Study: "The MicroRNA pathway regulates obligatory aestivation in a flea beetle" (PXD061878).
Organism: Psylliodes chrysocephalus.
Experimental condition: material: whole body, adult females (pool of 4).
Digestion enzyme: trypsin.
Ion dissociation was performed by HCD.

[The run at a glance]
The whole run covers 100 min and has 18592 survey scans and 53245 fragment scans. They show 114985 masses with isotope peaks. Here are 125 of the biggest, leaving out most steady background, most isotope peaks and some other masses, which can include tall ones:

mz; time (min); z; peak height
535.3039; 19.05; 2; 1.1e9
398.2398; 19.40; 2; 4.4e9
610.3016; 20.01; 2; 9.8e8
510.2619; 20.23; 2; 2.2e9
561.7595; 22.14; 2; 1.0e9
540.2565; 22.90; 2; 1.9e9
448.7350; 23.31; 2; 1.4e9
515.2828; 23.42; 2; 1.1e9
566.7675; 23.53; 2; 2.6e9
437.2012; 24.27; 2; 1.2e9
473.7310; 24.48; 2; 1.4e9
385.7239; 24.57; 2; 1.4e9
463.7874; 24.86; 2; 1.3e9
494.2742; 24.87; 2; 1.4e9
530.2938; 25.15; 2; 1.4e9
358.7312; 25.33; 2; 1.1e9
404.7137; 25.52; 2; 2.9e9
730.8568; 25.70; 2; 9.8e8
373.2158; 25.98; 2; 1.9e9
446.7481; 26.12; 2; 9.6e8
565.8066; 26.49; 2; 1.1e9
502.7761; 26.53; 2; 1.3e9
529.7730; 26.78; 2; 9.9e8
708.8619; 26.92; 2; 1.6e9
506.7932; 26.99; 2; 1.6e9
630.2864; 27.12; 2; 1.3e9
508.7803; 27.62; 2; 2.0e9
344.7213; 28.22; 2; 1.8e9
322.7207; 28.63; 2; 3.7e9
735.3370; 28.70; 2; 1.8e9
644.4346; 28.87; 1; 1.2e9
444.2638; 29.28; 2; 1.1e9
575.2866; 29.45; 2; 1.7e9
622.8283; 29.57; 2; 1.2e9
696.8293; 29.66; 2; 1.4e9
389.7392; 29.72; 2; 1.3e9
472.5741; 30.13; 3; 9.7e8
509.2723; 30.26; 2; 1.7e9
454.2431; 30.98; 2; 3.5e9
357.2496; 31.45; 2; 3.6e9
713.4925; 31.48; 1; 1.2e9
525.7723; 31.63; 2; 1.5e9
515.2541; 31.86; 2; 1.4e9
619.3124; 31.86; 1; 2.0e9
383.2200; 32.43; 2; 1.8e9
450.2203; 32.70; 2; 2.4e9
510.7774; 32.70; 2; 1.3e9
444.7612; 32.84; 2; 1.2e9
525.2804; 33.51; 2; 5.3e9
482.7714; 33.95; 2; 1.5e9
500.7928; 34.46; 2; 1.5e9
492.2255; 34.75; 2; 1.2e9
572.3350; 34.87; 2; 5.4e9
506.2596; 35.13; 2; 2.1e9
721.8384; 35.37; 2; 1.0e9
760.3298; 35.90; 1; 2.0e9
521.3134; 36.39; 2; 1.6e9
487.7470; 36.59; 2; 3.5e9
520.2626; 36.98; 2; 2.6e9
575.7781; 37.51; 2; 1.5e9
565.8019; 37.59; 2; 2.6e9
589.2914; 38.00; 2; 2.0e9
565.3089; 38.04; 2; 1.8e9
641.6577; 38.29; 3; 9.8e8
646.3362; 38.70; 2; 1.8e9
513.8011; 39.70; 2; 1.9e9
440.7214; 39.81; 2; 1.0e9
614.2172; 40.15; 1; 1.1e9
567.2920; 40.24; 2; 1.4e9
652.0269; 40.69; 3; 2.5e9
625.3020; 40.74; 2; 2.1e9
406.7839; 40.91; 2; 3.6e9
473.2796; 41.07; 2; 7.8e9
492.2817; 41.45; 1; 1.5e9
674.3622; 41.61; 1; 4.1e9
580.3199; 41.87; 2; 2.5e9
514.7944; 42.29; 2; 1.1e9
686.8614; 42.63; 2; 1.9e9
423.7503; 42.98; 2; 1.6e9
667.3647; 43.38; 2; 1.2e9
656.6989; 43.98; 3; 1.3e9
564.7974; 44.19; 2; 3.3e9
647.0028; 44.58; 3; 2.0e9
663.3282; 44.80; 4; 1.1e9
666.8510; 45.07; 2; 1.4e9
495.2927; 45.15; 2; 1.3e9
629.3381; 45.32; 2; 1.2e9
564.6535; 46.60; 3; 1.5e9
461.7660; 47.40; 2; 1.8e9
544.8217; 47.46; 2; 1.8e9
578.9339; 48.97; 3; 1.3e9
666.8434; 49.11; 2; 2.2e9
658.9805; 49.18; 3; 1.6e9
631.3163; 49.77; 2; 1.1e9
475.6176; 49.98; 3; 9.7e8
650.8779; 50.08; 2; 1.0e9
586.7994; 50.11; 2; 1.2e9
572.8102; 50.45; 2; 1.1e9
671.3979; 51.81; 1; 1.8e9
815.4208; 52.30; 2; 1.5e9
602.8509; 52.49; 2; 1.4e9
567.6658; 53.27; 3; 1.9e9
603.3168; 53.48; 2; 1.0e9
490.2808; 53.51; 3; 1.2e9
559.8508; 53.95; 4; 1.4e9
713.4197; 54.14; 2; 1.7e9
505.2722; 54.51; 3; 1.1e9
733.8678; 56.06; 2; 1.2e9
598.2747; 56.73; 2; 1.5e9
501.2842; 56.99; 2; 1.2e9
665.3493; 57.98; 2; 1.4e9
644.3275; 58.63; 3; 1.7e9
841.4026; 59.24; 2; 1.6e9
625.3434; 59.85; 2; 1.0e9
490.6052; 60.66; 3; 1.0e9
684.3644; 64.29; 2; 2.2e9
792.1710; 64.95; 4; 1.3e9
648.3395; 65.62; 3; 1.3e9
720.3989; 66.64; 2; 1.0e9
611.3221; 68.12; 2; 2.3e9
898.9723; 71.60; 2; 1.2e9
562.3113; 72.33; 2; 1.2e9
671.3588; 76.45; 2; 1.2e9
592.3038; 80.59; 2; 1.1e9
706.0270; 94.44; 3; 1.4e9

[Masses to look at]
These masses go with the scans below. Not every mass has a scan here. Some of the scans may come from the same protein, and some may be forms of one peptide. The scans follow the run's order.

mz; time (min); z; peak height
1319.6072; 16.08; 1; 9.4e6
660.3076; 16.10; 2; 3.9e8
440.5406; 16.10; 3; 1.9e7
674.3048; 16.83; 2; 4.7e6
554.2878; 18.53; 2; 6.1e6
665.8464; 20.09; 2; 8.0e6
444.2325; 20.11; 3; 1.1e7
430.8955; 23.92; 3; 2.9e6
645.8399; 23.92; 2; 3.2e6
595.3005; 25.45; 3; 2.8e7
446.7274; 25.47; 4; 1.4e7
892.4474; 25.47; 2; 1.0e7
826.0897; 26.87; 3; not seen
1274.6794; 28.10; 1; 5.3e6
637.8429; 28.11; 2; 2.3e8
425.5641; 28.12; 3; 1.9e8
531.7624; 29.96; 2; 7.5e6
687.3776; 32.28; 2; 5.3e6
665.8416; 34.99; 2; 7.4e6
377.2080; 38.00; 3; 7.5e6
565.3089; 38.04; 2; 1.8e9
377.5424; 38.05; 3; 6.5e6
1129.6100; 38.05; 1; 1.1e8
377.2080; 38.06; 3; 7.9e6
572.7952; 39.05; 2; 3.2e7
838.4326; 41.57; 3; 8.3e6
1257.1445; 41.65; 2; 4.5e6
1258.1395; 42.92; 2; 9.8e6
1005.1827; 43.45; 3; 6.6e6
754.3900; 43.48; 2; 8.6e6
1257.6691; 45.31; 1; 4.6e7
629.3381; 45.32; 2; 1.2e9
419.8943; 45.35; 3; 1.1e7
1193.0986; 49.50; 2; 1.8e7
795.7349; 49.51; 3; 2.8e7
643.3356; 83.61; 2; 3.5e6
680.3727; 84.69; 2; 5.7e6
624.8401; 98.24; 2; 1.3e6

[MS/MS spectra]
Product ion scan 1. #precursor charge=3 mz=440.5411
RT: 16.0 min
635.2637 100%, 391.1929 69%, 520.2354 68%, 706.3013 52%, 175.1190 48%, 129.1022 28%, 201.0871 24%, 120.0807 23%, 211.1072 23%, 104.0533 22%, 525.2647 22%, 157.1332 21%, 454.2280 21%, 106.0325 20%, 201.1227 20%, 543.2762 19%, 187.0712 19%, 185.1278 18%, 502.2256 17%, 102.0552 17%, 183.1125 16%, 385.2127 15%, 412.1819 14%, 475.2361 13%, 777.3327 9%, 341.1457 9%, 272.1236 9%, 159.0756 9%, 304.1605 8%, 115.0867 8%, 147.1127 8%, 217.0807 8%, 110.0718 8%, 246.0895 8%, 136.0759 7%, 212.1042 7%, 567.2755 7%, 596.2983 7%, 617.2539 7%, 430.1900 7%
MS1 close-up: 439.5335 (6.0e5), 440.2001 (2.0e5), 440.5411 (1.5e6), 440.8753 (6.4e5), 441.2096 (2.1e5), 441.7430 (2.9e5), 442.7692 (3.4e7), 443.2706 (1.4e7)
Fragment ions:
y1 +R	175.1190
y2 +E	304.1605
y3 +S	391.1929
y4 +E	520.2354
y5 +D	635.2637
y6 +A	706.3013
y7 +A	777.3327
b2 +LA	185.1278
b4 +EA	385.2127
b6 +SA	543.2762
y4-H2O	502.2256
y5-H2O	617.2539
b5-H2O	454.2280
b6-H2O	525.2647
b7-H2O	596.2983
a2	157.1332
internal AS	159.0756
internal AD	187.0712
internal AE	201.0871
internal ES	217.0807
internal AEA	272.1236
Imm-E	102.0552
First choice: LAEASAAADESER
Probability correct: 0.99
Source protein: Tropomyosin (PSYICH_LOCUS13789, A0A9P0GLQ4)

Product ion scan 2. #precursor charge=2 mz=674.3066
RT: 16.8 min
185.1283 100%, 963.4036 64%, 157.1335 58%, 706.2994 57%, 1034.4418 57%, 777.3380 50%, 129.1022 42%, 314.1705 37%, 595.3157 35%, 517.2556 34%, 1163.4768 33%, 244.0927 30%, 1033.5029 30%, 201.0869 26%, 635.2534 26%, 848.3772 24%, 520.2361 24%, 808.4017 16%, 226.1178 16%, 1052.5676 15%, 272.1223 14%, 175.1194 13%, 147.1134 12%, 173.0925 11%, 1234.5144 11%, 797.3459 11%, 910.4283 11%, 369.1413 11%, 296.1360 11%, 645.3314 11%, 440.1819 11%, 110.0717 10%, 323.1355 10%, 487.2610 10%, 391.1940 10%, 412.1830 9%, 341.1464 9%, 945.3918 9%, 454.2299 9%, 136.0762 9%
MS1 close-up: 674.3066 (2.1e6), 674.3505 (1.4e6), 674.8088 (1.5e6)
Compared with scan 1, this peptide measures about 28.00 Da heavier. The peaks in common include that scan's b2, y1, y3, y4, y5, y6 and y7.
Fragment ions:
y1 +R	175.1194
y3 +SE	391.1940
y4 +E	520.2361
y5 +D	635.2534
y6 +A	706.2994
y7 +A	777.3380
y8 +A	848.3772
y9 +S(fo)	963.4036
y10 +A	1034.4418
y11 +E	1163.4768
y12 +A	1234.5144
b2 +LA	185.1283
b3 +E	314.1705
y9-H2O	945.3918
a2	157.1335
internal AE-CO	173.0925
internal AE	201.0869
internal AEA	272.1223
First choice: LAEAS(fo)AAADESER
Probability correct: 0.90
Source protein: Tropomyosin (PSYICH_LOCUS13789, A0A9P0GLQ4)

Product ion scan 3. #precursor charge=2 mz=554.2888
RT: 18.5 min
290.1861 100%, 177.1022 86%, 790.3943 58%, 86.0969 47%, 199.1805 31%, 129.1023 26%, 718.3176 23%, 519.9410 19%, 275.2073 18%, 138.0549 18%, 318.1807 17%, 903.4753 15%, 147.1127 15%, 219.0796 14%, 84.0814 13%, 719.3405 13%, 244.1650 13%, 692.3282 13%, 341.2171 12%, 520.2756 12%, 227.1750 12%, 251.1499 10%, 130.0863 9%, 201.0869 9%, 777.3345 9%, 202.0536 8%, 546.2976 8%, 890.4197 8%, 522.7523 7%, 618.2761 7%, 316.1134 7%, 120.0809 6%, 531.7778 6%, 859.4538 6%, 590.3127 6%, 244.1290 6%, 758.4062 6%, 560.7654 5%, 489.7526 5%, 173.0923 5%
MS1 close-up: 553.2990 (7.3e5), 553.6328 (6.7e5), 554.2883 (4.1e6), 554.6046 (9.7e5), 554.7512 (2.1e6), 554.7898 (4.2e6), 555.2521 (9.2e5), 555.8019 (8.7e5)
Fragment ions:
y1 +K	147.1127
y2 +K	275.2073
y5 +EAD	590.3127
y7 +AE	790.3943
y8 +L	903.4753
b2 +(cam)-FL	318.1807
y1-H2O	129.1023
y1-NH3	130.0863
a1	177.1022
a2	290.1861
internal AE-CO	173.0923
internal AE	201.0869
internal DK	244.1290
internal EAD	316.1134
Imm-K-NH3	84.0814
Imm-L/I	86.0969
Imm-F	120.0809
First choice: (cam)-FLAEEADKK
Probability correct: 0.80
Source protein: Tropomyosin (PSYICH_LOCUS13789, A0A9P0GLQ4), if the peptide is right

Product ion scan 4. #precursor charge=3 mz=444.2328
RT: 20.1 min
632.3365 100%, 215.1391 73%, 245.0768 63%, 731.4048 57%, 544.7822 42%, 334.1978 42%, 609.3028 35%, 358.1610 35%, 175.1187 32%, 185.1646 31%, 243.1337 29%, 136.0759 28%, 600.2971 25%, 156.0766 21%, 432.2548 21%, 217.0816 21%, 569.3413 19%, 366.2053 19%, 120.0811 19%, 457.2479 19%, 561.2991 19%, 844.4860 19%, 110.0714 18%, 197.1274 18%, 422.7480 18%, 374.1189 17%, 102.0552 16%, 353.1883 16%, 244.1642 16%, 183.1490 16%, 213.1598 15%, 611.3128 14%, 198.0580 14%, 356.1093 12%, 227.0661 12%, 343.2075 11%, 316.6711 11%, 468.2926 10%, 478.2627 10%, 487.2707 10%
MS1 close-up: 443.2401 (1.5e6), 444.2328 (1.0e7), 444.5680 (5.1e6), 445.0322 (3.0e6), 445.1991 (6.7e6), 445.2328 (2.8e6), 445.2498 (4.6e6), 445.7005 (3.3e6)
Fragment ions:
y1 +R	175.1187
y3 +KE	432.2548
y4 +E	561.2991
y5 +A	632.3365
y5^2+	316.6711
y6 +V	731.4048
y6^2+	366.2053
y7 +L	844.4860
y7^2+	422.7480
y8^2+ +E	487.2707
y9^2+ +D	544.7822
y10^2+ +E	609.3028
b2 +LE	243.1337
b3 +D	358.1610
y8-H2O^2+	478.2627
a2	215.1391
internal LV-CO	185.1646
internal LV	213.1598
internal ED-CO	217.0816
internal ED-H2O	227.0661
internal ED	245.0768
internal EDE-H2O	356.1093
internal EDE	374.1189
Imm-E	102.0552
First choice: LEDELVAEKER
Probability correct: 0.99
Source protein: Tropomyosin (PSYICH_LOCUS13789, A0A9P0GLQ4)

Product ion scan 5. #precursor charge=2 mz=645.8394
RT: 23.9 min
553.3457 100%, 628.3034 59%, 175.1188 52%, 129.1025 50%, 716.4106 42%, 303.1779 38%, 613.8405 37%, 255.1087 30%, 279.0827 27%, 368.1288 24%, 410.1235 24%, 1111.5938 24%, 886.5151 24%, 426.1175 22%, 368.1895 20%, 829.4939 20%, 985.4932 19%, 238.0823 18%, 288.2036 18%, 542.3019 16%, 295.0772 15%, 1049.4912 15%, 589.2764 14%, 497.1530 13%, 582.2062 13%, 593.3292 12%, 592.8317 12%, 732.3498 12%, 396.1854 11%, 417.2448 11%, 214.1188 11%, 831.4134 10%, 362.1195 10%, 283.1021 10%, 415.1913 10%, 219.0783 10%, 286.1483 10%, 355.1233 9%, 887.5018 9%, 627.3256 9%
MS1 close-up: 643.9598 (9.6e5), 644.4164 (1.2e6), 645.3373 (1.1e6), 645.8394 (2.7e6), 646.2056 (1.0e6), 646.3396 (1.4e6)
Fragment ions:
y1 +R	175.1188
y3 +LE	417.2448
y6 +EAD	732.3498
y7 +V	831.4134
y9 +AM(ox)	1049.4912
y2-H2O	286.1483
y9-CH4SO	985.4932
b5-NH3	542.3019
parent-CH4SO^2+	613.8405
First choice: KLAM(ox)VEADLER
Probability correct: 0.90
Source protein: Tropomyosin (PSYICH_LOCUS13789, A0A9P0GLQ4)

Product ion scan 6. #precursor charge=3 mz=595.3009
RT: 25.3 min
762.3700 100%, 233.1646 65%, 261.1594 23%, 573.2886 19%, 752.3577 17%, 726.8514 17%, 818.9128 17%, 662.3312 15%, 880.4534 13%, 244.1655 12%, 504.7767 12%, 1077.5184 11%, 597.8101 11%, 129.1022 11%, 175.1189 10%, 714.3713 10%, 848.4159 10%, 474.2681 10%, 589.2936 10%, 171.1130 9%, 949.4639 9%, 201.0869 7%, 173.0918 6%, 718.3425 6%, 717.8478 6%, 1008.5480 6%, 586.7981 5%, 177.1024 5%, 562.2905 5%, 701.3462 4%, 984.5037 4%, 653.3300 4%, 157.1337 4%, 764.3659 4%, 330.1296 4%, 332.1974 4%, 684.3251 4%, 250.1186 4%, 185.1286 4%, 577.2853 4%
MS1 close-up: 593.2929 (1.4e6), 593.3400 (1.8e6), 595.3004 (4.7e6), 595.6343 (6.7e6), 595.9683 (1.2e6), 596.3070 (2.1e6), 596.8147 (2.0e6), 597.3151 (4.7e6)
Fragment ions:
y1 +R	175.1189
y4 +EVA	474.2681
y5 +D	589.2936
y6 +Y	752.3577
y7 +K	880.4534
y8 +K	1008.5480
y8^2+	504.7767
y9^2+ +D	562.2905
y10^2+ +A	597.8101
y11^2+ +E	662.3312
y12^2+ +E	726.8514
y13^2+ +A	762.3700
y14^2+ +L	818.9128
b2 +FL	261.1594
b3 +A	332.1974
y11-H2O^2+	653.3300
y12-H2O^2+	717.8478
y12-NH3^2+	718.3425
a2	233.1646
internal LA-CO	157.1337
internal VA	171.1130
internal AE-CO	173.0918
internal LA	185.1286
internal AE	201.0869
internal AEE	330.1296
First choice: FLAEEADKKYDEVAR
Probability correct: 0.99
Source protein: Tropomyosin (PSYICH_LOCUS13789, A0A9P0GLQ4)

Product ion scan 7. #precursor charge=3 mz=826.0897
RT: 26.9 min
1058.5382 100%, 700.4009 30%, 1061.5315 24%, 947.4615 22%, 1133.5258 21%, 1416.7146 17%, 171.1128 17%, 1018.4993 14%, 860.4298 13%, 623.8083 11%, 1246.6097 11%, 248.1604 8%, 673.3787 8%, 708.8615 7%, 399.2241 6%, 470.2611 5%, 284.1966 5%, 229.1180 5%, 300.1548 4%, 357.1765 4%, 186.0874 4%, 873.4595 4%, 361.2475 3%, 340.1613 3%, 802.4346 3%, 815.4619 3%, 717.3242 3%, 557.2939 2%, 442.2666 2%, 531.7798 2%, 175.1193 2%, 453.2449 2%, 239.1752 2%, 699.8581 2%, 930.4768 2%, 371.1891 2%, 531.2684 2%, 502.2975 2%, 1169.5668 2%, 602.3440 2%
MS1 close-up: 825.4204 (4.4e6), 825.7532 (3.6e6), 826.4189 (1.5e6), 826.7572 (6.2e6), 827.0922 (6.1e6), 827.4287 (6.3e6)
Fragment ions:
y4	502.2975
y7 +ALE	815.4619
y9 +MD	1061.5315
y9^2+	531.2684
First choice: VLENRSLADEERMDALENQLK selected as M+3
Probability correct: 0.60
Could also be: LLGDAAKNQVAM(ox)NPSNTVFDAKR 0.10
More than one peptide fits the precursor and some of the fragments.
Source protein: Tropomyosin (PSYICH_LOCUS13789, A0A9P0GLQ4), if the peptide is right

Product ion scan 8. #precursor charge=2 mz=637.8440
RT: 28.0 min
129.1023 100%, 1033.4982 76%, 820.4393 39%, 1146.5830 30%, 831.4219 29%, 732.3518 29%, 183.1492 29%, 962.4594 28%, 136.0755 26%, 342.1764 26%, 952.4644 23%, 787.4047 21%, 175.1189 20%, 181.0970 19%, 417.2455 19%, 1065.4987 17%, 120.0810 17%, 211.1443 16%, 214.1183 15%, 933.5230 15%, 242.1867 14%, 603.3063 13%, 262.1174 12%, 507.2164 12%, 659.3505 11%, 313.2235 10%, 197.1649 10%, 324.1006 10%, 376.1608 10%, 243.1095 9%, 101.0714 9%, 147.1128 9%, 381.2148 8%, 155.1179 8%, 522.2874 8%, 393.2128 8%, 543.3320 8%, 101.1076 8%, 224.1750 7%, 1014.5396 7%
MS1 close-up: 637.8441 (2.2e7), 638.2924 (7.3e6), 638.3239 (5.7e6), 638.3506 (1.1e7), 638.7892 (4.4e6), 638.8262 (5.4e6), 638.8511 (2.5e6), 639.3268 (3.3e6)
Compared with scan 5, the neutral mass is about 15.99 Da lighter. Recurring here: scan 5's y1, y3, y6 and y7. Moved by the same mass: that scan's y9 to 1033.4982.
Fragment ions:
y1 +R	175.1189
y3 +LE	417.2455
y5 +AD	603.3063
y6 +E	732.3518
y7 +V	831.4219
y8 +M	962.4594
y9 +A	1033.4982
y10 +L	1146.5830
b2 +KL	242.1867
b3 +A	313.2235
b5 +MV	543.3320
b2-H2O	224.1750
a1	101.1076
First choice: KLAMVEADLER
Probability correct: 0.99
Source protein: Tropomyosin (PSYICH_LOCUS13789, A0A9P0GLQ4)

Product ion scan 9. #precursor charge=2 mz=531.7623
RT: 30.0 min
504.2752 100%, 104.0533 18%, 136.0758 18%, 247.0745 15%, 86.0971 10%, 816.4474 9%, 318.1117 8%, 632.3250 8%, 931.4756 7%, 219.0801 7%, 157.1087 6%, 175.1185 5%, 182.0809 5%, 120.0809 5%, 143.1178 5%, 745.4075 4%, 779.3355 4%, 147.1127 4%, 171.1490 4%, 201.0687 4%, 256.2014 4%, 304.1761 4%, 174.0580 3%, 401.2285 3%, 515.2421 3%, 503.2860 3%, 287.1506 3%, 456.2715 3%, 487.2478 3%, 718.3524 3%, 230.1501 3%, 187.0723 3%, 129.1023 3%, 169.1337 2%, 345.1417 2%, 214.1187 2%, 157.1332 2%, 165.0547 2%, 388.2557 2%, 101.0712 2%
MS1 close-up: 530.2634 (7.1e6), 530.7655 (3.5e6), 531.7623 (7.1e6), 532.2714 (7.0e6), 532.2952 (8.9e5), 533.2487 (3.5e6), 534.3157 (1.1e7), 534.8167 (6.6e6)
Fragment ions:
y1 +K	147.1127
y3 +QL	388.2557
y4 +N(deam)	503.2860
y5 +E	632.3250
y6 +L	745.4075
y7 +A	816.4474
y8 +D	931.4756
b2 +MD	247.0745
b3 +A	318.1117
y1-H2O	129.1023
a2	219.0801
Imm-L/I	86.0971
Imm-Q	101.0712
Imm-M	104.0533
First choice: MDALEN(deam)QLK
Probability correct: 0.95
Source protein: Tropomyosin (PSYICH_LOCUS13789, A0A9P0GLQ4)

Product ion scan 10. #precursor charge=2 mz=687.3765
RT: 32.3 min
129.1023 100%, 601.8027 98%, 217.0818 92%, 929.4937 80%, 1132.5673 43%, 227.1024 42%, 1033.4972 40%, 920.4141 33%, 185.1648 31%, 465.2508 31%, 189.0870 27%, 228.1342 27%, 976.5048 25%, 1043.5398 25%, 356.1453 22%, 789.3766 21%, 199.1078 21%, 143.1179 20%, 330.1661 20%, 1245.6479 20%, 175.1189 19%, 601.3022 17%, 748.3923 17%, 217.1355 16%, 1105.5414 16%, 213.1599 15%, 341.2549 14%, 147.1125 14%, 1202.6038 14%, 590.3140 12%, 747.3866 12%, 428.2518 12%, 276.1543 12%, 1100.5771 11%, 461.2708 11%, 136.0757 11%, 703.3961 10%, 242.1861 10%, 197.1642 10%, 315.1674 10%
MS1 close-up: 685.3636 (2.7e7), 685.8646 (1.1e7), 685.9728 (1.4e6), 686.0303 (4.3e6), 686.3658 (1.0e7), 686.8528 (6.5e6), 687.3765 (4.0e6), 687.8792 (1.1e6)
Fragment ions:
y1 +R	175.1189
y6	789.3766
y7 +M	920.4141
y8 +L	1033.4972
y9 +V	1132.5673
y10 +L	1245.6479
b2 +KL	242.1861
b3 +V	341.2549
First choice: KLVLMEQDLER
Probability correct: 0.99
Source protein: a variant or close relative of Tropomyosin (PSYICH_LOCUS13789, A0A9P0GLQ4)
Probably co-isolated: SEINPEIESLNK (2+), giving y1 147.1125, b2 217.0818, b3 330.1661, y4 461.2708, y5 590.3140, y6 703.3961, y8 929.4937, y9 1043.5398

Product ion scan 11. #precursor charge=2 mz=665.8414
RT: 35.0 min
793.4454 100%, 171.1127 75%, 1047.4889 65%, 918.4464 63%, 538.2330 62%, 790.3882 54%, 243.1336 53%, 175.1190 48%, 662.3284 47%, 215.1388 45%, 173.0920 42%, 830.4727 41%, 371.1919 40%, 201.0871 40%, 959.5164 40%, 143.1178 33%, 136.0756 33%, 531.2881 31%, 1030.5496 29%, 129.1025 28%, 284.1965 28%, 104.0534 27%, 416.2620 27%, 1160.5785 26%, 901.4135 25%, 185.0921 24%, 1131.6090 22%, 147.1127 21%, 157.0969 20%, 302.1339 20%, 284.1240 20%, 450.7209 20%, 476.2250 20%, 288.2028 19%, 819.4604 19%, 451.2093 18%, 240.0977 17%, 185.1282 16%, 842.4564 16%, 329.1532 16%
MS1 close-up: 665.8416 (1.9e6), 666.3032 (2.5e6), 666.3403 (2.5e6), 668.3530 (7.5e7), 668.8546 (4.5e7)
Fragment ions:
y1 +R	175.1190
y2 +L	288.2028
y3 +Q	416.2620
y4 +D	531.2881
y5 +M	662.3284
y6 +Q	790.3882
y7 +Q	918.4464
y8 +E	1047.4889
y9 +L	1160.5785
b2 +VA	171.1127
b3 +L	284.1965
y7-NH3	901.4135
y7-H2O^2+	450.7209
y7-NH3^2+	451.2093
a2	143.1178
internal AL	185.1282
internal LE-CO	215.1388
internal LE	243.1336
internal LEQ	371.1919
Imm-M	104.0534
First choice: VALEQQMDQLR
Probability correct: 0.99
Source protein: Kinesin-like protein (PSYICH_LOCUS12063, A0A9P0D776)

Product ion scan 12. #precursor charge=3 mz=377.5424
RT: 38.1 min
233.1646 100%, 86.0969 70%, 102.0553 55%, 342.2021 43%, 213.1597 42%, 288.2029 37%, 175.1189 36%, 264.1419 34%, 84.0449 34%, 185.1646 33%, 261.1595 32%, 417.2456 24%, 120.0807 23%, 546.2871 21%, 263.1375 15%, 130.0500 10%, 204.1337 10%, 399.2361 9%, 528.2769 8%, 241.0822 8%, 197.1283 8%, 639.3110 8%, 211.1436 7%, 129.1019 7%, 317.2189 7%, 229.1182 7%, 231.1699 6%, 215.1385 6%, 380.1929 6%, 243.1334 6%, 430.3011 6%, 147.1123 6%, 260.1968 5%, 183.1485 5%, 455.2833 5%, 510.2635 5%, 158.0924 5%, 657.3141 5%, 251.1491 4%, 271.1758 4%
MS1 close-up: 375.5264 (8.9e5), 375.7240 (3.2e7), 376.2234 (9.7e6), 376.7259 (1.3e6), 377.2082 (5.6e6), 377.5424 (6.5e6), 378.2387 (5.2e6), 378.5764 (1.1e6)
Fragment ions:
y1 +R	175.1189
y2 +L	288.2029
y3 +E	417.2456
y4 +E	546.2871
b2 +IV	213.1597
b3 +E	342.2021
b4 +L	455.2833
y1-NH3	158.0924
y2-NH3	271.1758
y3-H2O	399.2361
y4-H2O	528.2769
y5-H2O	657.3141
a2	185.1646
internal EL-CO	215.1385
internal VE	229.1182
internal EL	243.1334
Imm-E-H2O	84.0449
Imm-L/I	86.0969
Imm-E	102.0553
First choice: IVELEEELR selected as M+1
Probability correct: 0.99
Source protein: Tropomyosin (PSYICH_LOCUS13789, A0A9P0GLQ4)

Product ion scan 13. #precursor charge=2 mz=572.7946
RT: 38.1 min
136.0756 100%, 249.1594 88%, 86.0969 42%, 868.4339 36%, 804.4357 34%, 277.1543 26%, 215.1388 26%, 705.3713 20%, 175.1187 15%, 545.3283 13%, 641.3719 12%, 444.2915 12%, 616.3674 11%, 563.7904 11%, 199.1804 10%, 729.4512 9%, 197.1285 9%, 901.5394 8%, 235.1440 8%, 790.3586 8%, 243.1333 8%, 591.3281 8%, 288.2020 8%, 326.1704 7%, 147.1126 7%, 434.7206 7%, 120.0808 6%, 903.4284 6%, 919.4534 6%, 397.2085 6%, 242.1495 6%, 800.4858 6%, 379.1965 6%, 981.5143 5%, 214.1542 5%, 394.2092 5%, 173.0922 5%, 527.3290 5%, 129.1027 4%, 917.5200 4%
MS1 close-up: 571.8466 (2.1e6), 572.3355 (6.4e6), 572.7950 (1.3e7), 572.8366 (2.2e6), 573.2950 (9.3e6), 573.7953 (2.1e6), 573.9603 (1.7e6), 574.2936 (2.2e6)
Fragment ions:
y1 +R	175.1187
y6	790.3586
y7 +I	903.4284
b2 +QL	242.1495
a2	214.1542
parent-H2O^2+	563.7904
Imm-L/I	86.0969
First choice: QLIEEDLER
Probability correct: 0.20
Could also be: QLLEEDLER 0.20
Leucine and isoleucine cannot be told apart here.
Source protein: Tropomyosin (PSYICH_LOCUS13789, A0A9P0GLQ4), if the peptide is right

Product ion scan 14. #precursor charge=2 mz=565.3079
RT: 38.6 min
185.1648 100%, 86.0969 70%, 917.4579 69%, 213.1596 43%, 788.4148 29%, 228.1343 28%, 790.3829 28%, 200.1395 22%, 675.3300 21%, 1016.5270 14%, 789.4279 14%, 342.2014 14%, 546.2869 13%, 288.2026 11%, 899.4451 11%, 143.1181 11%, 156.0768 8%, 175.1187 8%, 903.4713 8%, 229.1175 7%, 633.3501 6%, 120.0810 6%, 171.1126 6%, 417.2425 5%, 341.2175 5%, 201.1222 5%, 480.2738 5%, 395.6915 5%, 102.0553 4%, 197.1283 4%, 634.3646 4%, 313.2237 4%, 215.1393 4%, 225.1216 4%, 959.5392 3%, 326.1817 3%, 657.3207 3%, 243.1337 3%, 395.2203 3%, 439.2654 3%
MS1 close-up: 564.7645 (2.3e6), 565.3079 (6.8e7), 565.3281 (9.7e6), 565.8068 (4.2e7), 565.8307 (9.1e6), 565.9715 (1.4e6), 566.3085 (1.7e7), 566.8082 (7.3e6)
Fragment ions:
y1 +R	175.1187
y2 +L	288.2026
y3 +E	417.2425
y4 +E	546.2869
y5 +E	675.3300
y6 +L	788.4148
y7 +E	917.4579
y8 +V	1016.5270
b2 +IV	213.1596
b3 +E	342.2014
y5-H2O	657.3207
y7-H2O	899.4451
a2	185.1648
internal VE-CO	201.1222
internal EL-CO	215.1393
internal EL-H2O	225.1216
internal VE	229.1175
internal EL	243.1337
Imm-L/I	86.0969
Imm-E	102.0553
First choice: IVELEEELR
Probability correct: 0.99
Source protein: Tropomyosin (PSYICH_LOCUS13789, A0A9P0GLQ4)

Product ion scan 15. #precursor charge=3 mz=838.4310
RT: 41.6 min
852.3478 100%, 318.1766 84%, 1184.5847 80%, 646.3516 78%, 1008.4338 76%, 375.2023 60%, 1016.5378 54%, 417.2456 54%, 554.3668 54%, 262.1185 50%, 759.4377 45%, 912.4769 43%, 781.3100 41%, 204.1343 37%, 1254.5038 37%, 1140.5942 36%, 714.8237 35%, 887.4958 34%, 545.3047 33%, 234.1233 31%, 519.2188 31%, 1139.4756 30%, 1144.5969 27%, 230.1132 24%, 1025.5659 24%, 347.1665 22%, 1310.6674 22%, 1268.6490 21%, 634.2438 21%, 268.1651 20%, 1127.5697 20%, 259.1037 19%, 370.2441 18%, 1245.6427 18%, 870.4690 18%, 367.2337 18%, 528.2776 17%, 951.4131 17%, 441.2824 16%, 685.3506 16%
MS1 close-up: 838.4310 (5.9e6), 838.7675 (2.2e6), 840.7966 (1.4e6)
Fragment ions:
y2 +GK	204.1343
y3 +N	318.1766
y4 +V	417.2456
y5 +Q	545.3047
y6 +T	646.3516
y7 +L	759.4377
y8 +Q	887.4958
y9 +E	1016.5378
y10 +Q	1144.5969
y11 +T	1245.6427
b3 +KIQ	370.2441
b4 +A	441.2824
b5 +I	554.3668
b8 +END	912.4769
b9 +L	1025.5659
b10 +D	1140.5942
b11 +Q	1268.6490
b12^2+ +T	685.3506
y5-NH3	528.2776
y8-NH3	870.4690
y10-NH3	1127.5697
y21-NH3^2+	1184.5847
internal QT	230.1132
First choice: KIQAIENDLDQTQEQLTQVNGK
Probability correct: 0.99
Source protein: Tropomyosin (PSYICH_LOCUS13789, A0A9P0GLQ4)
Probably co-isolated: GNSYDMGVAFDGDGDR (2+), giving b3 259.1037, y3 347.1665, y5 519.2188, y6 634.2438, y7 781.3100, y8 852.3478, y9 951.4131, y10 1008.4338, y11 1139.4756, y12 1254.5038

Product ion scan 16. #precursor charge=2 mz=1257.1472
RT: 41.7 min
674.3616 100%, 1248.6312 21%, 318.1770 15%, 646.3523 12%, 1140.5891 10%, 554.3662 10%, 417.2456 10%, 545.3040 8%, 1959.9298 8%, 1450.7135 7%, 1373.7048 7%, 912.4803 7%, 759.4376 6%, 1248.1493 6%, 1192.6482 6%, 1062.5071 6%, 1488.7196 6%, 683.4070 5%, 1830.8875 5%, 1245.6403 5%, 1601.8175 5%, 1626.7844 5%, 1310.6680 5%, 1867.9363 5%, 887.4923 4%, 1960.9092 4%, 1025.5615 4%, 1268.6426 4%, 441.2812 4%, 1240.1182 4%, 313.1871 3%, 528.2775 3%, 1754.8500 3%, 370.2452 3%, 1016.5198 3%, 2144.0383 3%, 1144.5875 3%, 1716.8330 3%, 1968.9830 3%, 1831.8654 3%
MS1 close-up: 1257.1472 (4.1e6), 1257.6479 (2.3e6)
Same neutral mass as scan 15, in a different charge state and at about the same time. Shared peaks include that scan's y3, y4, y5, y6, y7, y8, y10 and y11.
Fragment ions:
y3 +NGK	318.1770
y4 +V	417.2456
y5 +Q	545.3040
y6 +T	646.3523
y7 +L	759.4376
y8 +Q	887.4923
y10 +QE	1144.5875
y11 +T	1245.6403
y12 +Q	1373.7048
y13 +D	1488.7196
y14 +L	1601.8175
y15 +D	1716.8330
y16 +N	1830.8875
y17 +E	1959.9298
y19 +AI	2144.0383
b3 +KIQ	370.2452
b4 +A	441.2812
b5 +I	554.3662
b6 +E	683.4070
b8 +ND	912.4803
b9 +L	1025.5615
b10 +D	1140.5891
b11 +Q	1268.6426
b14 +TQE	1626.7844
b15 +Q	1754.8500
b16 +L	1867.9363
b17 +T	1968.9830
y5-NH3	528.2775
parent-H2O^2+	1248.1493
parent-NH3^2+	1248.6312
internal IQA	313.1871
First choice: KIQAIENDLDQTQEQLTQVNGK
Probability correct: 0.99
Source protein: Tropomyosin (PSYICH_LOCUS13789, A0A9P0GLQ4)

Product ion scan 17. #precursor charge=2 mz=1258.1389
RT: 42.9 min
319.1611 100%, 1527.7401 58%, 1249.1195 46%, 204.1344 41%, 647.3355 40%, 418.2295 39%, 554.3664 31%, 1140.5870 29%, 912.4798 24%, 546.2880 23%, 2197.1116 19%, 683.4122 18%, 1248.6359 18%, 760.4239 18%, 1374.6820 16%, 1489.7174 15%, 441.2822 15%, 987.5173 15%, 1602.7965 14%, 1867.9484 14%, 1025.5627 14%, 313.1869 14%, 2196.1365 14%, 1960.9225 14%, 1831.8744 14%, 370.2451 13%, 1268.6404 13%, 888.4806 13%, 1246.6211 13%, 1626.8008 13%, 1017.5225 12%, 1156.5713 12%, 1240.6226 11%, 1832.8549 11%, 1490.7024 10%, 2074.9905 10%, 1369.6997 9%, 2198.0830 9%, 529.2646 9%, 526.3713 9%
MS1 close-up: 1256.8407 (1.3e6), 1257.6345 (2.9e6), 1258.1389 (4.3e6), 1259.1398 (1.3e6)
Fragment ions:
y2 +GK	204.1344
y3 +N(deam)	319.1611
y4 +V	418.2295
y5 +Q	546.2880
y6 +T	647.3355
y7 +L	760.4239
y8 +Q	888.4806
y9 +E	1017.5225
y11 +TQ	1246.6211
y12 +Q	1374.6820
y13 +D	1489.7174
y14 +L	1602.7965
y16 +ND	1831.8744
y17 +E	1960.9225
b3 +KIQ	370.2451
b4 +A	441.2822
b5 +I	554.3664
b6 +E	683.4122
b8 +ND	912.4798
b9 +L	1025.5627
b10 +D	1140.5870
b11 +Q	1268.6404
b12 +T	1369.6997
b14 +QE	1626.8008
b16 +QL	1867.9484
b19 +TQV	2196.1365
y5-NH3	529.2646
a5	526.3713
parent-H2O^2+	1248.6359
parent-NH3^2+	1249.1195
internal IQA	313.1869
First choice: KIQAIENDLDQTQEQLTQVN(deam)GK selected as M+1
Probability correct: 0.90
Source protein: Tropomyosin (PSYICH_LOCUS13789, A0A9P0GLQ4)

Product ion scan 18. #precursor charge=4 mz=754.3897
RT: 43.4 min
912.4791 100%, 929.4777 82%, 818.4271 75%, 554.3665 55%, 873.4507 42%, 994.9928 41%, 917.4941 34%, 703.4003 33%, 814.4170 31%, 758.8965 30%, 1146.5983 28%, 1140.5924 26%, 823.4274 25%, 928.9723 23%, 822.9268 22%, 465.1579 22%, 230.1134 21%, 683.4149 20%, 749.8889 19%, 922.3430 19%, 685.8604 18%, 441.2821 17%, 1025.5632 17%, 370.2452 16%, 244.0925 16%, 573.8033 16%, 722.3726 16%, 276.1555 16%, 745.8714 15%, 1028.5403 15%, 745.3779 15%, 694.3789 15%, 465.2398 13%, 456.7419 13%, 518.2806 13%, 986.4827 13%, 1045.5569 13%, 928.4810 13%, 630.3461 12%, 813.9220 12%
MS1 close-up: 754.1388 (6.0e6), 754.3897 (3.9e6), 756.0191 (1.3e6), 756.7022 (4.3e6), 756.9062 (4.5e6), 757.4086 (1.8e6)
Fragment ions:
y2 +EK	276.1555
y4 +LE	518.2806
y6 +GK	703.4003
y7 +N(deam)	818.4271
y8 +V	917.4941
y9 +Q	1045.5569
y10 +T	1146.5983
y10^2+	573.8033
y11^2+ +L	630.3461
y12^2+ +Q	694.3789
y13^2+ +E	758.8965
y14^2+ +Q	822.9268
y15^2+ +T	873.4507
y17^2+ +DQ	994.9928
b3 +KIQ	370.2452
b4 +A	441.2821
b5 +I	554.3665
b6 +E	683.4149
b8 +ND	912.4791
b8^2+	456.7419
b9 +L	1025.5632
b10 +D	1140.5924
y12-NH3^2+	685.8604
y14-H2O^2+	813.9220
y14-NH3^2+	814.4170
y16-H2O^2+	928.4810
y16-NH3^2+	928.9723
y17-NH3^2+	986.4827
parent-NH3^4+	749.8889
internal QT	230.1134
internal EN	244.0925
y14^2+ iso1	823.4274
y16-NH3^2+ iso1	929.4777
First choice: KIQAIENDLDQTQEQLTQVN(deam)GKLEEK selected as M+1
Probability correct: 0.90
Source protein: Tropomyosin (PSYICH_LOCUS13789, A0A9P0GLQ4)

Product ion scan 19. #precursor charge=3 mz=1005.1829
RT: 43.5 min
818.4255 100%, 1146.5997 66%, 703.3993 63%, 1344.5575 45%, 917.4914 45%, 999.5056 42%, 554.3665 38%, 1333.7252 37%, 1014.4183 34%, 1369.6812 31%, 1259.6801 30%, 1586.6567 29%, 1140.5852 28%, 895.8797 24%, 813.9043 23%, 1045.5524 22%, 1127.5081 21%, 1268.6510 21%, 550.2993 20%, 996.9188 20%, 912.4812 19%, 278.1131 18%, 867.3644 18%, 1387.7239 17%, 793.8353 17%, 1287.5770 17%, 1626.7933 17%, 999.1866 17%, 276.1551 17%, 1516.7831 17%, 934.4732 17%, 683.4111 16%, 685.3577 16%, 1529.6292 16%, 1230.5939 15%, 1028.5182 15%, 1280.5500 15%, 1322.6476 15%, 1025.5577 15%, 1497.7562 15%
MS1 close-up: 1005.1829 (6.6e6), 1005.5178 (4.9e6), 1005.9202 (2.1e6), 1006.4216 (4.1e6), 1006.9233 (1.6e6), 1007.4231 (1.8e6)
Against scan 16, the neutral mass is about 500.25 Da heavier. Shared peaks include scan 16's b5, b6, b8, b9, b10, b11 and b14. Moved by the same mass: that scan's y3 to 818.4255 (y7 here), y4 to 917.4914 (y8 here), y5 to 1045.5524 (y9 here), y6 to 1146.5997 (y10 here), y7 to 1259.6801 (y11 here).
Fragment ions:
y2 +EK	276.1551
y6	703.3993
y7 +N(deam)	818.4255
y8 +V	917.4914
y9 +Q	1045.5524
y10 +T	1146.5997
y11 +L	1259.6801
y12 +Q	1387.7239
y13 +E	1516.7831
y21^2+	1230.5939
y23^2+ +AI	1322.6476
b5	554.3665
b6 +E	683.4111
b8 +ND	912.4812
b9 +L	1025.5577
b10 +D	1140.5852
b11 +Q	1268.6510
b12 +T	1369.6812
b12^2+	685.3577
b13 +Q	1497.7562
b14 +E	1626.7933
b14^2+	813.9043
b16^2+ +QL	934.4732
y9-NH3	1028.5182
parent-H2O^3+	999.1866
parent-NH3^3+	999.5056
First choice: KIQAIENDLDQTQEQLTQVN(deam)GKLEEK
Probability correct: 0.99
Source protein: Tropomyosin (PSYICH_LOCUS13789, A0A9P0GLQ4)

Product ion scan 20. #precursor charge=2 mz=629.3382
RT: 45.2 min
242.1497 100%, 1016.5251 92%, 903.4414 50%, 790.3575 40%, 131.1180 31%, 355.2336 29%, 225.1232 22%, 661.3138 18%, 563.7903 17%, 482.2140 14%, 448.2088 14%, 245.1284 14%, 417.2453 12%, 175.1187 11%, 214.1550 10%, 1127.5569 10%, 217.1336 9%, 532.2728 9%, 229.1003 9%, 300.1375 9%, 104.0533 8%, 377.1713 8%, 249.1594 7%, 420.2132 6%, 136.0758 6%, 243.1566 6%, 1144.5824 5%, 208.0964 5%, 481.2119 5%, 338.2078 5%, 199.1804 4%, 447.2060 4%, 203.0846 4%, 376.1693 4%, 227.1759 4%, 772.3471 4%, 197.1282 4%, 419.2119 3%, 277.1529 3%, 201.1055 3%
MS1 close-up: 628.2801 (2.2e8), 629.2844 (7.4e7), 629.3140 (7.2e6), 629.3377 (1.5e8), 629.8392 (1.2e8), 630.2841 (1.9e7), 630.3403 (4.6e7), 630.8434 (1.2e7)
Fragment ions:
y1 +R	175.1187
y3 +LE	417.2453
y4 +D	532.2728
y5 +E	661.3138
y6 +E	790.3575
y7 +L	903.4414
y8 +L	1016.5251
y9 +Q	1144.5824
b2 +IQ	242.1497
b3 +L	355.2336
y6-H2O	772.3471
y9-NH3	1127.5569
y9-H2O^2+	563.7903
b2-NH3	225.1232
b3-NH3	338.2078
a2	214.1550
internal LL-CO	199.1804
internal LL	227.1759
First choice: IQLLEEDLER
Probability correct: 0.99
Source protein: Tropomyosin (PSYICH_LOCUS13789, A0A9P0GLQ4)

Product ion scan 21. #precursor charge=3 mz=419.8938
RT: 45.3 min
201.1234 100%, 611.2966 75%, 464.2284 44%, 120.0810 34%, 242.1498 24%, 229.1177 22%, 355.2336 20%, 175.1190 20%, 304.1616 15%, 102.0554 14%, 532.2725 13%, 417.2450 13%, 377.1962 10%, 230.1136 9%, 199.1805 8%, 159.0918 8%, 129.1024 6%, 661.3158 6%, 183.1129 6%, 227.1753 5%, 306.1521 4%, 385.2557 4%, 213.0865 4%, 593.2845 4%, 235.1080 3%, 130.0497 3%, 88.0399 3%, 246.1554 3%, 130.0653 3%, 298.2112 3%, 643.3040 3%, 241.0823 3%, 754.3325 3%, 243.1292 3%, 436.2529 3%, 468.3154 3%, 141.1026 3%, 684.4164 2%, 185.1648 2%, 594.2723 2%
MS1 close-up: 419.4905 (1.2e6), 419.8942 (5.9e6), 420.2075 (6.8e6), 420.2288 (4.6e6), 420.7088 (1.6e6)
Same neutral mass as scan 20, at another charge and at about the same time. The peaks in common include scan 20's b2, b3, y1, y3, y4 and y5.
Fragment ions:
y1 +R	175.1190
y2 +E	304.1616
y3 +L	417.2450
y4 +D	532.2725
y5 +E	661.3158
b2 +IQ	242.1498
b3 +L	355.2336
b4 +L	468.3154
y5-H2O	643.3040
Imm-D	88.0399
Imm-E	102.0554
First choice: IQLLEEDLER
Probability correct: 0.99
Source protein: Tropomyosin (PSYICH_LOCUS13789, A0A9P0GLQ4)

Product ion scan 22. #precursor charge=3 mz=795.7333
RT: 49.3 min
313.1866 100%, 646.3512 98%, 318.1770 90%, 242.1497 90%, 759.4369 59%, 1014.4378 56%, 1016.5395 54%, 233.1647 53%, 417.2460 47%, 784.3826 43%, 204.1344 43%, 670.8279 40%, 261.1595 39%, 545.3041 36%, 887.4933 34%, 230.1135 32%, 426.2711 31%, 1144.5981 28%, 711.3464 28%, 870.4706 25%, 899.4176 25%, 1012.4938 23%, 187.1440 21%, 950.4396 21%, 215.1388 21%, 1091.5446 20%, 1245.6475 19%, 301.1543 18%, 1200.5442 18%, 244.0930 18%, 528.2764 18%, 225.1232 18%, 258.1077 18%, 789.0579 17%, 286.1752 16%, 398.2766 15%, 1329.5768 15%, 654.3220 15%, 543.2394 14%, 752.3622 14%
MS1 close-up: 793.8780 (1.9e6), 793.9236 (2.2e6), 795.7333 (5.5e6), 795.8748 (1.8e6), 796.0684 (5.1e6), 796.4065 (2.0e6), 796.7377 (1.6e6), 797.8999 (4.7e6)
Relative to scan 15, this peptide measures about 128.09 Da lighter. Shared peaks include that scan's y4, y5, y6, y7, y8, y9, y10 and y11. Moved by the same mass: scan 15's b3 to 242.1497 (b2 here), b4 to 313.1866 (b3 here), b5 to 426.2711 (b4 here), b8 to 784.3826 (b7 here), b10 to 1012.4938 (b9 here).
Fragment ions:
y2 +GK	204.1344
y3 +N	318.1770
y4 +V	417.2460
y5 +Q	545.3041
y6 +T	646.3512
y7 +L	759.4369
y8 +Q	887.4933
y9 +E	1016.5395
y10 +Q	1144.5981
y11 +T	1245.6475
b2 +IQ	242.1497
b3 +A	313.1866
b4 +I	426.2711
b7 +END	784.3826
b9 +LD	1012.4938
y3-NH3	301.1543
y5-NH3	528.2764
y8-NH3	870.4706
b2-NH3	225.1232
a4	398.2766
internal LT-CO	187.1440
internal LT	215.1388
internal QT	230.1135
internal EN	244.0930
internal QE	258.1077
First choice: IQAIENDLDQTQEQLTQVNGK
Probability correct: 0.99
Source protein: Tropomyosin (PSYICH_LOCUS13789, A0A9P0GLQ4)

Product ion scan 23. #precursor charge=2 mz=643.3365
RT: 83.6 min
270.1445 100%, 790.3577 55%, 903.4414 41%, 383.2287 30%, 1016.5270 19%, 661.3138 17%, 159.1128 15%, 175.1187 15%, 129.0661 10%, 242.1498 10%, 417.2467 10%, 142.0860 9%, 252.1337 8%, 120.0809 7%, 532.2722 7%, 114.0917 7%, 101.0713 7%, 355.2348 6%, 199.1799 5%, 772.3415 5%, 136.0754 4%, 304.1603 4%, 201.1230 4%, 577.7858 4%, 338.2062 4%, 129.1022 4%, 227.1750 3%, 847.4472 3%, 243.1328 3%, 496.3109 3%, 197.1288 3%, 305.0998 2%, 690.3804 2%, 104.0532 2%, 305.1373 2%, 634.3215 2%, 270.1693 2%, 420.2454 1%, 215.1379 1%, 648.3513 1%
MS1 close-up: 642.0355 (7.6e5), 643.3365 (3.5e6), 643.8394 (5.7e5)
Compared with scan 20, this peptide measures about 28.00 Da heavier. Shared peaks include scan 20's y1, y3, y4, y5, y6, y7 and y8. Moved by the same mass: that scan's b2 to 270.1445, b3 to 383.2287.
Fragment ions:
y1 +R	175.1187
y2 +E	304.1603
y3 +L	417.2467
y4 +D	532.2722
y5 +E	661.3138
y6 +E	790.3577
y7 +L	903.4414
y8 +L	1016.5270
b1 +(fo)-I	142.0860
b2 +Q	270.1445
b3 +L	383.2287
b4 +L	496.3109
y6-H2O	772.3415
b2-H2O	252.1337
a1	114.0917
a2	242.1498
a3	355.2348
internal LL-CO	199.1799
internal LE-CO	215.1379
internal LL	227.1750
internal LE	243.1328
Imm-Q	101.0713
First choice: (fo)-IQLLEEDLER
Probability correct: 0.90
Source protein: Tropomyosin (PSYICH_LOCUS13789, A0A9P0GLQ4)

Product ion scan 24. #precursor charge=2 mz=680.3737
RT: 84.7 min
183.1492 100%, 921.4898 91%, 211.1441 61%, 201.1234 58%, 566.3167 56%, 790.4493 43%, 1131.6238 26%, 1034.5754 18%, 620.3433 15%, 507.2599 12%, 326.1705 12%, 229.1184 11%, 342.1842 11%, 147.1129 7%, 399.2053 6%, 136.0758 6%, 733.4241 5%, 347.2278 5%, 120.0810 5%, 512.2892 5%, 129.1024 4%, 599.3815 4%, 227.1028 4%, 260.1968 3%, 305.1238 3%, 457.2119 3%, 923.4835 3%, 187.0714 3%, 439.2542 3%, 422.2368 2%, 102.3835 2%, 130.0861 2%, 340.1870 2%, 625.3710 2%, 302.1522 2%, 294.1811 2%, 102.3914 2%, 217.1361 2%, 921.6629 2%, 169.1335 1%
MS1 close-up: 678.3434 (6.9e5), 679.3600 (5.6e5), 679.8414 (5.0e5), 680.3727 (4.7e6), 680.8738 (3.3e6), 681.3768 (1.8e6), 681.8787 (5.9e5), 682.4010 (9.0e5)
Fragment ions:
y1 +K	147.1129
y2 +L	260.1968
y3 +S	347.2278
y4 +C(cam)	507.2599
y5 +L	620.3433
y6 +I	733.4241
y7 +G	790.4493
y8 +M	921.4898
y9 +I	1034.5754
y10 +P	1131.6238
y10^2+	566.3167
b2 +DI	229.1184
b3 +P	326.1705
b4 +I	439.2542
y1-H2O	129.1024
y1-NH3	130.0861
a2	201.1234
internal IP-CO	183.1492
internal IP	211.1441
internal IMG	302.1522
internal PIM	342.1842
internal PIMG	399.2053
internal PIMGI	512.2892
internal PIMGIL	625.3710
First choice: DIPIMGILC(cam)SLK
Probability correct: 0.99
Source protein: Uncharacterized protein (PSYICH_LOCUS11121, A0A9P0D7J7)

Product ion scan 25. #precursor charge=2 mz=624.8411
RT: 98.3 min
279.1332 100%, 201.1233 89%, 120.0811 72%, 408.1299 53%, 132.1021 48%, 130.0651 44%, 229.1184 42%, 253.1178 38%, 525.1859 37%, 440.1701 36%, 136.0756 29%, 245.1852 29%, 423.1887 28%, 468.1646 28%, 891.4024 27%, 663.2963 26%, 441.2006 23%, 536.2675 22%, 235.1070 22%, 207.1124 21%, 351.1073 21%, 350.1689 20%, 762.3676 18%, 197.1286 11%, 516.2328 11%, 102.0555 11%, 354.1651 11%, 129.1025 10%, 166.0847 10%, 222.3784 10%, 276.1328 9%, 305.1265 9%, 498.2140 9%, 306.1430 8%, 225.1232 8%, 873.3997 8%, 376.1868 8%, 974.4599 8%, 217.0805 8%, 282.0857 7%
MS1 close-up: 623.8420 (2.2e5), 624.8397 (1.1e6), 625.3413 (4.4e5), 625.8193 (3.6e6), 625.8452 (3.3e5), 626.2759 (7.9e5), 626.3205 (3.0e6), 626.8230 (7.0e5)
Fragment ions:
y1 +L	132.1021
y2 +I	245.1852
b2 +DL	229.1184
b5 +DTA	516.2328
b6 +F	663.2963
b7 +V	762.3676
b8 +E	891.4024
b5-H2O	498.2140
b8-H2O	873.3997
a2	201.1233
internal FVE	376.1868
Imm-E	102.0555
Imm-F	120.0811
First choice: DLDTAFVELIL
Probability correct: 0.99
Source protein: Tropomyosin (PSYICH_LOCUS13789, A0A9P0GLQ4)

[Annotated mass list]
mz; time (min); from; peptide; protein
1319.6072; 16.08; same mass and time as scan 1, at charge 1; LAEASAAADESER; Tropomyosin (A0A9P0GLQ4)
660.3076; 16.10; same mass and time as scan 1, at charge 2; LAEASAAADESER; Tropomyosin (A0A9P0GLQ4)
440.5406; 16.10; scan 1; LAEASAAADESER; Tropomyosin (A0A9P0GLQ4)
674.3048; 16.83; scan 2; LAEAS(fo)AAADESER; Tropomyosin (A0A9P0GLQ4)
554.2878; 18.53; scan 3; (cam)-FLAEEADKK (uncertain); Tropomyosin (A0A9P0GLQ4), if the peptide is right
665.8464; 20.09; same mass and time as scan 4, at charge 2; LEDELVAEKER; Tropomyosin (A0A9P0GLQ4)
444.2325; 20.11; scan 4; LEDELVAEKER; Tropomyosin (A0A9P0GLQ4)
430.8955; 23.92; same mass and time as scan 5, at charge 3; KLAM(ox)VEADLER; Tropomyosin (A0A9P0GLQ4)
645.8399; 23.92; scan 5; KLAM(ox)VEADLER; Tropomyosin (A0A9P0GLQ4)
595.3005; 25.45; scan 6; FLAEEADKKYDEVAR; Tropomyosin (A0A9P0GLQ4)
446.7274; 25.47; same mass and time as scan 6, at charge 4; FLAEEADKKYDEVAR; Tropomyosin (A0A9P0GLQ4)
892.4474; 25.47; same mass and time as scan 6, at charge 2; FLAEEADKKYDEVAR; Tropomyosin (A0A9P0GLQ4)
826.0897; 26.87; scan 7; VLENRSLADEERMDALENQLK selected as M+3 (uncertain); Tropomyosin (A0A9P0GLQ4), if the peptide is right
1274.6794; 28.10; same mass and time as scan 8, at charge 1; KLAMVEADLER; Tropomyosin (A0A9P0GLQ4)
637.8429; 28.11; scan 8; KLAMVEADLER; Tropomyosin (A0A9P0GLQ4)
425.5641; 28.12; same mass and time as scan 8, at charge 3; KLAMVEADLER; Tropomyosin (A0A9P0GLQ4)
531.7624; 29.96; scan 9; MDALEN(deam)QLK; Tropomyosin (A0A9P0GLQ4)
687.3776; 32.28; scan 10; KLVLMEQDLER; a variant or close relative of Tropomyosin (A0A9P0GLQ4)
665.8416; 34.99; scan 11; VALEQQMDQLR; Kinesin-like protein (A0A9P0D776)
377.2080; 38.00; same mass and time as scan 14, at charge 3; IVELEEELR; Tropomyosin (A0A9P0GLQ4)
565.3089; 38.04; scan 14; IVELEEELR; Tropomyosin (A0A9P0GLQ4)
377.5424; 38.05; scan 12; IVELEEELR selected as M+1; Tropomyosin (A0A9P0GLQ4)
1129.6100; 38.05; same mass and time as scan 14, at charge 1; IVELEEELR; Tropomyosin (A0A9P0GLQ4)
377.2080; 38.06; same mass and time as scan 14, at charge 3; IVELEEELR; Tropomyosin (A0A9P0GLQ4)
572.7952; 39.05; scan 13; QLIEEDLER (only a guess); Tropomyosin (A0A9P0GLQ4), if the peptide is right
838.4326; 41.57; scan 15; KIQAIENDLDQTQEQLTQVNGK; Tropomyosin (A0A9P0GLQ4)
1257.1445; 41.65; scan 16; KIQAIENDLDQTQEQLTQVNGK; Tropomyosin (A0A9P0GLQ4)
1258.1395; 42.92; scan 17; KIQAIENDLDQTQEQLTQVN(deam)GK selected as M+1; Tropomyosin (A0A9P0GLQ4)
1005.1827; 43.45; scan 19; KIQAIENDLDQTQEQLTQVN(deam)GKLEEK; Tropomyosin (A0A9P0GLQ4)
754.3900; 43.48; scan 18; KIQAIENDLDQTQEQLTQVN(deam)GKLEEK selected as M+1; Tropomyosin (A0A9P0GLQ4)
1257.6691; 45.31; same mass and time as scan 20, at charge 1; IQLLEEDLER; Tropomyosin (A0A9P0GLQ4)
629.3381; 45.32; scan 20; IQLLEEDLER; Tropomyosin (A0A9P0GLQ4)
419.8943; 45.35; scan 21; IQLLEEDLER; Tropomyosin (A0A9P0GLQ4)
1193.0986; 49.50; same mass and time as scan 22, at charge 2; IQAIENDLDQTQEQLTQVNGK; Tropomyosin (A0A9P0GLQ4)
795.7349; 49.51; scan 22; IQAIENDLDQTQEQLTQVNGK; Tropomyosin (A0A9P0GLQ4)
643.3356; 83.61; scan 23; (fo)-IQLLEEDLER; Tropomyosin (A0A9P0GLQ4)
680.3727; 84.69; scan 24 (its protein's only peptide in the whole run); DIPIMGILC(cam)SLK; Uncharacterized protein (A0A9P0D7J7) (rests on one peptide)
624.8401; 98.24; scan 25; DLDTAFVELIL; Tropomyosin (A0A9P0GLQ4)

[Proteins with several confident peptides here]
- Scans 1, 2, 4, 5, 6, 8, 9, 10, 12, 14, 15, 16, 17, 18, 19, 20, 21, 22, 23 and 25: 12 peptides of Tropomyosin (PSYICH_LOCUS13789, A0A9P0GLQ4) or of its close relatives. Scans 3, 7 and 13 may belong here too.